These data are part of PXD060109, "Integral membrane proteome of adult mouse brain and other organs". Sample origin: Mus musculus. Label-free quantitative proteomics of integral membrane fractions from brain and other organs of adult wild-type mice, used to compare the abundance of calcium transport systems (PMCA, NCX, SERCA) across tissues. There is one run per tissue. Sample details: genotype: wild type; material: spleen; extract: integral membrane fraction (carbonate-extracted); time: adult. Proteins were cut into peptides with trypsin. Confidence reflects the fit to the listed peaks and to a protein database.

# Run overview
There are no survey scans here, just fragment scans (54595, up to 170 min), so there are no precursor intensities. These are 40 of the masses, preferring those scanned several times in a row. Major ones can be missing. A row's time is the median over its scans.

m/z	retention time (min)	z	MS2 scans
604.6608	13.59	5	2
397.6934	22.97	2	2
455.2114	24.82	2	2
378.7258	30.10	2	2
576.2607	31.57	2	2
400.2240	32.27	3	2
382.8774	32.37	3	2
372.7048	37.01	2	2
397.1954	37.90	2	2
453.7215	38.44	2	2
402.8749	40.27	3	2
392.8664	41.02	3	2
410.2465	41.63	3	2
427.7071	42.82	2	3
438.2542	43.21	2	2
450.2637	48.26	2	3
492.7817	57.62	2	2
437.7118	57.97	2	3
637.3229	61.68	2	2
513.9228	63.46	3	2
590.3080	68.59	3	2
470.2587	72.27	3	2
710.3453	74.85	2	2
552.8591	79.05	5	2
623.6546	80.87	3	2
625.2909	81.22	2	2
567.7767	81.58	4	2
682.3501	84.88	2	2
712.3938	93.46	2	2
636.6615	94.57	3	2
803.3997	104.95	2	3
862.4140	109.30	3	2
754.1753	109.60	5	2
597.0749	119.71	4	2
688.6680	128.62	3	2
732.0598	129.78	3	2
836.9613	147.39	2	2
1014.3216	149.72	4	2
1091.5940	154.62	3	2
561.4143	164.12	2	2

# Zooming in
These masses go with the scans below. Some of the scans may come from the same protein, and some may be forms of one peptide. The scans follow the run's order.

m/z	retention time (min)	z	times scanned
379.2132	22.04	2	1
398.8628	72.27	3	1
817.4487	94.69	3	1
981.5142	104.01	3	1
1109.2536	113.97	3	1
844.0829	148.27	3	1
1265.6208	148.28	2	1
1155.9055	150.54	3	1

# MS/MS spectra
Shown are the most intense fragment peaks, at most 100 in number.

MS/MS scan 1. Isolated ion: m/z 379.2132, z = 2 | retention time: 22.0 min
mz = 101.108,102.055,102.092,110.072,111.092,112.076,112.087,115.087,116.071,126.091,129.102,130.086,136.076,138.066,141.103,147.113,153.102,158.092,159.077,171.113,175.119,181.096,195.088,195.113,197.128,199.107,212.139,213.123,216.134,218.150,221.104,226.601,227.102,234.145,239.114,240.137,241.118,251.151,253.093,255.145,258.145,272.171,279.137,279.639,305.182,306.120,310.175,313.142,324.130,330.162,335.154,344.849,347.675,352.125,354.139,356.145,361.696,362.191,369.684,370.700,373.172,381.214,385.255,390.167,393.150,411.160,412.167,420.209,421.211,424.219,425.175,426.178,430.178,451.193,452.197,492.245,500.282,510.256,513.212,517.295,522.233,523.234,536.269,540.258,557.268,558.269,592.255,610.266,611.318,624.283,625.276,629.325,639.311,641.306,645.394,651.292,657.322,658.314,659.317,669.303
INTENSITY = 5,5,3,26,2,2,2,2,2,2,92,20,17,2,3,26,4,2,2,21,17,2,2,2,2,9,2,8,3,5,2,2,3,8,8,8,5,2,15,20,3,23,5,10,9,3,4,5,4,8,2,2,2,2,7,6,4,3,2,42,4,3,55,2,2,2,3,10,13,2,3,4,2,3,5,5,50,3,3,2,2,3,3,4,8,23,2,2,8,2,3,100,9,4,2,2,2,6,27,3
Ions assigned: y1+ (175.119), y2+ (272.171), y3+ (385.255), y4+ (500.282), b2+ (171.113), b3+ (258.145), b4+ (373.172), y1-NH3+ (158.092), y2-NH3+ (255.145), b2-H2O+ (153.102), b3-H2O+ (240.137), precursor-NH3++ (370.700), imm R-NH3 (112.087)
Potential peptides:
1) GISS(fo)LPR | 85%

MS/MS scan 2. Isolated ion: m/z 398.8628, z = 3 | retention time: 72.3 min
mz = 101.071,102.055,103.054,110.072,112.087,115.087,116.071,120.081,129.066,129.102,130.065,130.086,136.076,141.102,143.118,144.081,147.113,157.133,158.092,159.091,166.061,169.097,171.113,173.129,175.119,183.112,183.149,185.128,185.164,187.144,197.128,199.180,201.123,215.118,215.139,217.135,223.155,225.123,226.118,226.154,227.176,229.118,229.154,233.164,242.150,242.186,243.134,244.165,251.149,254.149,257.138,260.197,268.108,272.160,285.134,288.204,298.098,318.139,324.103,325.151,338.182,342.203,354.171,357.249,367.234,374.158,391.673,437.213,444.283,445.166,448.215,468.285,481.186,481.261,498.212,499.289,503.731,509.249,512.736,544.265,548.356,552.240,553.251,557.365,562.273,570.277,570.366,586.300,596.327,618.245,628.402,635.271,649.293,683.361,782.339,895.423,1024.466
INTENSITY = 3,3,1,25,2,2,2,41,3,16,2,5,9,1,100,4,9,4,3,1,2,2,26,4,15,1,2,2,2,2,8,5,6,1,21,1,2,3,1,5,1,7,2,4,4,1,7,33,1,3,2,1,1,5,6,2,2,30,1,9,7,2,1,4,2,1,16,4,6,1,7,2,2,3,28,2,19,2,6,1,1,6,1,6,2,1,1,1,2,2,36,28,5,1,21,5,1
Ions assigned: y1+ (175.119), y2+ (338.182), y3+ (498.212), y4+ (635.271), y4++ (318.139), y5+ (782.339), y5++ (391.673), y6+ (895.423), y6++ (448.215), y7+ (1024.466), y7++ (512.736), y8++ (562.273), b2+ (171.113), y1-NH3+ (158.092), y3-NH3+ (481.186), y4-NH3+ (618.245), y7-H2O++ (503.731), a2+ (143.118), a3+ (272.160), internal VE-CO (201.123), internal EL-CO (215.139), internal EL-H2O (225.123), internal VE (229.118), internal EL (243.134), internal FH-CO (257.138), internal FH (285.134), internal HC(cam) (298.098), internal C(cam)Y (324.103), internal VEL (342.203), internal FHC(cam) (445.166), imm E (102.055), imm H (110.072), imm R-NH3 (112.087), imm F (120.081), imm Y (136.076)
Potential peptides:
1) AVELFHC(cam)YR | 99%

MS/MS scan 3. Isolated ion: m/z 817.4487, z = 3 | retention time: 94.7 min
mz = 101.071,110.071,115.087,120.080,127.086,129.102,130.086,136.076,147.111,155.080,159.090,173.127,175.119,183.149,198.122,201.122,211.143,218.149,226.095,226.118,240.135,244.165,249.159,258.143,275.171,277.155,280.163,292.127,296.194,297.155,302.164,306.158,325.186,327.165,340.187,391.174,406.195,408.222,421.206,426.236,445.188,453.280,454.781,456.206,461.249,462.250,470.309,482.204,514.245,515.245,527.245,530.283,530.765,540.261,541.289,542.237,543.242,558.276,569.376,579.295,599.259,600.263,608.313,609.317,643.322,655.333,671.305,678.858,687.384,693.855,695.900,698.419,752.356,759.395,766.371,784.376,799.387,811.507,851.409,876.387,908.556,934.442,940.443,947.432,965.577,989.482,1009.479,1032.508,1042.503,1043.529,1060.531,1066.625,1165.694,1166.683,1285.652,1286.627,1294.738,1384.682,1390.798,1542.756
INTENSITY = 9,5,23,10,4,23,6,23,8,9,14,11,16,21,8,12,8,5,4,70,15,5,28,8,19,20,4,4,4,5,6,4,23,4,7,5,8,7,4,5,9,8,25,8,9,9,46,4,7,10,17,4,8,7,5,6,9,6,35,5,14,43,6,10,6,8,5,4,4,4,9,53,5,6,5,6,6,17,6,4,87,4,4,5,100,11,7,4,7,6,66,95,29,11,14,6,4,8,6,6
Ions assigned: y1+ (175.119), y4+ (470.309), y5+ (569.376), y6+ (698.419), y7+ (811.507), y8+ (908.556), y8++ (454.781), y9+ (965.577), y10+ (1066.625), y11+ (1165.694), y13+ (1390.798), y13++ (695.900), b2+ (277.155), b3+ (406.195), b6+ (759.395), b9+ (1060.531), b9++ (530.765), b10++ (579.295), b11+ (1285.652), b11++ (643.322), y4-NH3+ (453.280), a2+ (249.159), internal GP-CO (127.086), internal GP (155.080), internal VT-CO (173.127), internal PI-CO (183.149), internal PQ-CO (198.122), internal VT (201.122), internal PI (211.143), internal PQ (226.118), internal EK-H2O (240.135), internal EK (258.143), internal APQ (297.155), internal PQV (325.186), internal PQT (327.165), internal PIE (340.187), internal YEK (421.206), internal PQVT (426.236), internal PQTE (456.206), internal PQTEA (527.245), imm Q (101.071), imm Y (136.076)
Potential peptides:
1) IYEKPQTEAPQVTGPIEVPVVR | 99%

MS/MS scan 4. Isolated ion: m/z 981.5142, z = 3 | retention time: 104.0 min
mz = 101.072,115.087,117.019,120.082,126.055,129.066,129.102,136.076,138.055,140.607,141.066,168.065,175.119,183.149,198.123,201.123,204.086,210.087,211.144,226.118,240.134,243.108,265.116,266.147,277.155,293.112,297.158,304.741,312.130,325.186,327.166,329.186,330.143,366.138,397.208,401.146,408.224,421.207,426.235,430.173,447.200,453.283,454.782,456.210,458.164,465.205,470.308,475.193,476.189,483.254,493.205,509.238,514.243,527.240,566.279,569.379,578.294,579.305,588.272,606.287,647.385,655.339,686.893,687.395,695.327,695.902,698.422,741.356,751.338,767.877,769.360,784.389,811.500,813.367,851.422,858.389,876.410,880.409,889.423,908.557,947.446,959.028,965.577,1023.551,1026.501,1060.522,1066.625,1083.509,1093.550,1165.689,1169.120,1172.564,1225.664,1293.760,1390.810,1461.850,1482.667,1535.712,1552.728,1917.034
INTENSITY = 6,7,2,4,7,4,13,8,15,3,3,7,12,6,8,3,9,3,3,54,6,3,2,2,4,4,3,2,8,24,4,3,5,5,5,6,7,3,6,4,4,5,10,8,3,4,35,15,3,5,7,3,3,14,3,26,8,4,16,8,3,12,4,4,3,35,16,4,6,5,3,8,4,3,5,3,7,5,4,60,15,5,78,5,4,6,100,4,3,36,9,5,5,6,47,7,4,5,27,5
Compared with scan 3, this peptide measures about 492.20 Da heavier. Shared peaks include that scan's y7+, y8+, y8++, y9+, y10+, y11+, y13+ and y13++. Shifted by that mass, divided by the ion's charge: scan 3's b2+ to 769.360 (b8+ here), b9+ to 1552.728 (b15+ here), b11++ to 889.423 (b17++ here).
Ions assigned: y1+ (175.119), y4+ (470.308), y5+ (569.379), y6+ (698.422), y7+ (811.500), y8+ (908.557), y8++ (454.782), y9+ (965.577), y10+ (1066.625), y11+ (1165.689), y12+ (1293.760), y12++ (647.385), y13+ (1390.810), y13++ (695.902), y14+ (1461.850), y18+ (1917.034), y18++ (959.028), y21++ (1169.120), y22++ (1225.664), b4+ (243.108), b5+ (330.143), b6+ (493.205), b7+ (606.287), b8+ (769.360), b10+ (1026.501), b14++ (741.356), b15+ (1552.728), b17++ (889.423), y4-NH3+ (453.283), y13-H2O++ (686.893), y13-NH3++ (687.395), b5-H2O+ (312.130), b6-H2O+ (475.193), b7-H2O+ (588.272), b8-H2O+ (751.338), b15-NH3+ (1535.712), b15-H2O++ (767.877), b17-H2O++ (880.409), a7+ (578.294), internal GA (129.066), internal PI-CO (183.149), internal PQ-CO (198.123), internal VT (201.123), internal PI (211.144), internal PQ (226.118), internal YE-CO (265.116), internal YI (277.155), internal YE (293.112), internal APQ (297.158), internal PQV (325.186), internal PQT (327.166), internal GPIE (397.208), internal YEK (421.207), internal PQVT (426.235), internal PQTE (456.210), internal EKPQ (483.254), imm Q (101.072), imm Y (136.076)
Potential peptides:
1) GGAGSYIYEKPQTEAPQVTGPIEVPVVR | 99%

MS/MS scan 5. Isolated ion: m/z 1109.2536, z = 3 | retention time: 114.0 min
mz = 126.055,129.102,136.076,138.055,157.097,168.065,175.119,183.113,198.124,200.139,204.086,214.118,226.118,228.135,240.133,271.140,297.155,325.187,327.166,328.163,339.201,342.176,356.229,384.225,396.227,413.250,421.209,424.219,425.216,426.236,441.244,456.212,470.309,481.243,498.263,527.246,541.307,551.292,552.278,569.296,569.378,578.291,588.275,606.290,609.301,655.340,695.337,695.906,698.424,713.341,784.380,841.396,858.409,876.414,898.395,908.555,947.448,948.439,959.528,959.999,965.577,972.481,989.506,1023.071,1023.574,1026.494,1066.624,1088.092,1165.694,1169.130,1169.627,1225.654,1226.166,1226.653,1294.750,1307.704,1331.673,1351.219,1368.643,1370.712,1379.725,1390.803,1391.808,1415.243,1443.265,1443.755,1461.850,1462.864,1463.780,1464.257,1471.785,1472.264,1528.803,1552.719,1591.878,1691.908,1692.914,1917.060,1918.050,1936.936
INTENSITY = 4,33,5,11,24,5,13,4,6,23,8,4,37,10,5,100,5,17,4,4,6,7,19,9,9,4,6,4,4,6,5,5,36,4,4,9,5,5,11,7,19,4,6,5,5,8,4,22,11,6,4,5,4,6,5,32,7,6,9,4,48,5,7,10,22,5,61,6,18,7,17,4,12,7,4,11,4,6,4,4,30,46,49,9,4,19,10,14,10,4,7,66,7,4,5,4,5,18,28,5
Against scan 4, this peptide measures about 383.22 Da heavier. The peaks in common include scan 4's y10+, y11+, y13+, y13++, y14+, y18+, y21++ and y22++. Moved by the same mass: that scan's b6+ to 876.414 (b10+ here), b7+ to 989.506 (b11+ here).
Ions assigned: y1+ (175.119), y4+ (470.309), y5+ (569.378), y6+ (698.424), y8+ (908.555), y9+ (965.577), y10+ (1066.624), y11+ (1165.694), y13+ (1390.803), y13++ (695.906), y14+ (1461.850), y16+ (1691.908), y18+ (1917.060), y19++ (1023.071), y21++ (1169.130), y22++ (1225.654), y27++ (1443.265), y28++ (1471.785), b2+ (157.097), b3+ (271.140), b4+ (384.225), b5+ (441.244), b6+ (498.263), b7+ (569.296), b10+ (876.414), b11+ (989.506), y3-NH3+ (356.229), y25-NH3++ (1370.712), b5-NH3+ (424.219), b6-NH3+ (481.243), b7-H2O+ (551.292), b7-NH3+ (552.278), b8-NH3+ (609.301), b9-H2O+ (695.337), b10-H2O+ (858.409), b11-NH3+ (972.481), a2+ (129.102), a5+ (413.250), a7+ (541.307), internal PQ-CO (198.124), internal NI-CO (200.139), internal VN (214.118), internal PQ (226.118), internal NI (228.135), internal APQ (297.155), internal PQV (325.187), internal PQT (327.166), internal NIGG (342.176), internal APQV (396.227), internal YEK (421.209), internal PQVT (426.236), internal PQTE (456.212), internal SYIY (527.246), imm Y (136.076), y19++ iso1 (1023.574), y21++ iso1 (1169.627), y22++ iso1 (1226.166), y13+ iso1 (1391.808), y14+ iso1 (1462.864), y16+ iso1 (1692.914), y18+ iso1 (1918.050)
Potential peptides:
1) GVNIGGAGSYIYEKPQTEAPQVTGPIEVPVVR | 99%

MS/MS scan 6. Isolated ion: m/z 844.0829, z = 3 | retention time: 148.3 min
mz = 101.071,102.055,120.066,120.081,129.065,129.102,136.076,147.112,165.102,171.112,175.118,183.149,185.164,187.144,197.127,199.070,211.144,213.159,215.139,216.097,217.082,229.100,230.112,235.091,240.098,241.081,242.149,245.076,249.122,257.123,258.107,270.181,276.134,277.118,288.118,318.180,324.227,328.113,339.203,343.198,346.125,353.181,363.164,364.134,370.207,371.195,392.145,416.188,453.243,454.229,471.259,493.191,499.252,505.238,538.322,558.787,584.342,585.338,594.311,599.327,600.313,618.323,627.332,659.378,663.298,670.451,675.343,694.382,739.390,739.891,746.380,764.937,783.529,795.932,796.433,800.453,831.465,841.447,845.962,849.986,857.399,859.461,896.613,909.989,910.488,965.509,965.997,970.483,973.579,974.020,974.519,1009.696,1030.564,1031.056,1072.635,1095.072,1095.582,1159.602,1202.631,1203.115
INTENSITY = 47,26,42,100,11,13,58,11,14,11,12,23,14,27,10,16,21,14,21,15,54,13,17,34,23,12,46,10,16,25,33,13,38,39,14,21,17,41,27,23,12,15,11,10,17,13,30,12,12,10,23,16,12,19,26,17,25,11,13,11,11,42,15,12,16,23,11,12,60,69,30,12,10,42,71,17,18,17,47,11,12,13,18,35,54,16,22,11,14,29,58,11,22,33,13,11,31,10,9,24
Ions assigned: y1+ (120.066), y2+ (235.091), y3+ (364.134), b2+ (276.134), b3+ (363.164), b5+ (505.238), b6+ (618.323), b7+ (675.343), b8+ (746.380), b9+ (859.461), y1-H2O+ (102.055), y2-H2O+ (217.082), y3-H2O+ (346.125), y4-H2O+ (493.191), y6-H2O+ (663.298), b4-H2O+ (416.188), b6-H2O+ (600.313), b9-H2O+ (841.447), a9+ (831.465), internal SAA (230.112), internal AIG (242.149), internal LVG (270.181), internal EAS (288.118), internal GLF (318.180), internal SAAI (343.198), internal GALQ (370.207), internal FED (392.145), imm Q (101.071), imm F (120.081), imm Y (136.076)
Potential peptides:
1) FQSAAIGALQEASEAYLVGLFEDT | 90%

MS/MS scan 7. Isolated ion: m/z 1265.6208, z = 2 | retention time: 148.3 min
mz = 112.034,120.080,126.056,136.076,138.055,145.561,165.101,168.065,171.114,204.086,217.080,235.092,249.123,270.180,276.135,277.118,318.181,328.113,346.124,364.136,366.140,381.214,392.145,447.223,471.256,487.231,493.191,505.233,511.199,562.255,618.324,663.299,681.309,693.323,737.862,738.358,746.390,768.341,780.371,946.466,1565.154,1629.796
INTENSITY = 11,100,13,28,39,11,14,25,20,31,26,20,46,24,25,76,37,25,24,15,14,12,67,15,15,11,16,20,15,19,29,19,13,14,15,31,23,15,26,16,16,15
Same neutral mass as scan 6, at another charge and at about the same time. The peaks in common include that scan's b2+, b5+, b6+, b8+, y2+ and y3+.
Ions assigned: y2+ (235.092), y3+ (364.136), y4+ (511.199), y6+ (681.309), y7+ (780.371), b2+ (276.135), b5+ (505.233), b6+ (618.324), b8+ (746.390), y2-H2O+ (217.080), y3-H2O+ (346.124), y4-H2O+ (493.191), y6-H2O+ (663.299), b5-H2O+ (487.231), internal LVG (270.180), internal GLF (318.181), internal FED (392.145), internal GLFE (447.223), imm F (120.080), imm Y (136.076)
Potential peptides:
1) FQSAAIGALQEASEAYLVGLFEDT | 90%

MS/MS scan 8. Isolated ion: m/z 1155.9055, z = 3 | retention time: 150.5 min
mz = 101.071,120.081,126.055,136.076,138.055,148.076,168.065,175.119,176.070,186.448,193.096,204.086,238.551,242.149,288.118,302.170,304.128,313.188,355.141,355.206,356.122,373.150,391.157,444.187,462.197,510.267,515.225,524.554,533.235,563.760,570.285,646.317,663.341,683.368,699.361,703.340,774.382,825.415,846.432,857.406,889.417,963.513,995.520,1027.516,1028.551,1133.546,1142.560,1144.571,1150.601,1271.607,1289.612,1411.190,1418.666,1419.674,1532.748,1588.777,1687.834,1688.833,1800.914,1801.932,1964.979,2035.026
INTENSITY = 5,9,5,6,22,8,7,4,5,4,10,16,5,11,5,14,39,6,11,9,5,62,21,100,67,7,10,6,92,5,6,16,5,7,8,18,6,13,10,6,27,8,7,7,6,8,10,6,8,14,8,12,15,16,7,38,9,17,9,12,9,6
Ions assigned: y3+ (355.206), y6+ (699.361), y9+ (1027.516), y10+ (1142.560), y11+ (1271.607), y12+ (1418.666), y14+ (1588.777), y15+ (1687.834), y16+ (1800.914), y18+ (2035.026), b1+ (176.070), b2+ (304.128), b3+ (391.157), b4+ (462.197), b5+ (533.235), b6+ (646.317), b7+ (703.340), b8+ (774.382), b11+ (1144.571), b3-H2O+ (373.150), b4-H2O+ (444.187), b5-H2O+ (515.225), a1+ (148.076), internal LQ (242.149), internal EAS (288.118), internal ALQ (313.188), imm Q (101.071), imm F (120.081), imm Y (136.076), y12+ iso1 (1419.674), y15+ iso1 (1688.833), y16+ iso1 (1801.932)
Potential peptides:
1) (fo)-FQSAAIGALQEASEAYLVGLFEDTNLC(cam)AIHAK | 90%

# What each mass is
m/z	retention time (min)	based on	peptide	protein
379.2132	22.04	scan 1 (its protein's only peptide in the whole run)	GISS(fo)LPR	Lmo7 (rests on one peptide)
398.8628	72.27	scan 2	AVELFHC(cam)YR	Ptpn9
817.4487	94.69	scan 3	IYEKPQTEAPQVTGPIEVPVVR	Crip2
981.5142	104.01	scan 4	GGAGSYIYEKPQTEAPQVTGPIEVPVVR	Crip2
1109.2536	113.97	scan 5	GVNIGGAGSYIYEKPQTEAPQVTGPIEVPVVR	Crip2
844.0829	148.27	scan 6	FQSAAIGALQEASEAYLVGLFEDT	H3-3a (or a close relative)
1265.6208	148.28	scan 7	FQSAAIGALQEASEAYLVGLFEDT	H3-3a (or a close relative)
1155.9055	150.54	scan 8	(fo)-FQSAAIGALQEASEAYLVGLFEDTNLC(cam)AIHAK	H3-3a (or a close relative)

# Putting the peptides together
- Scans 3, 4 and 5: 3 peptides of Cysteine-rich protein 2 (Crip2, Q9DCT8). These scans cover residues 66-97 of its 208 residues.
- Scans 6, 7 and 8: 2 peptides of Histone H3.3 (H3-3a, P84244). These scans cover residues 85-116 of its 136 residues. Each could also come from a close relative.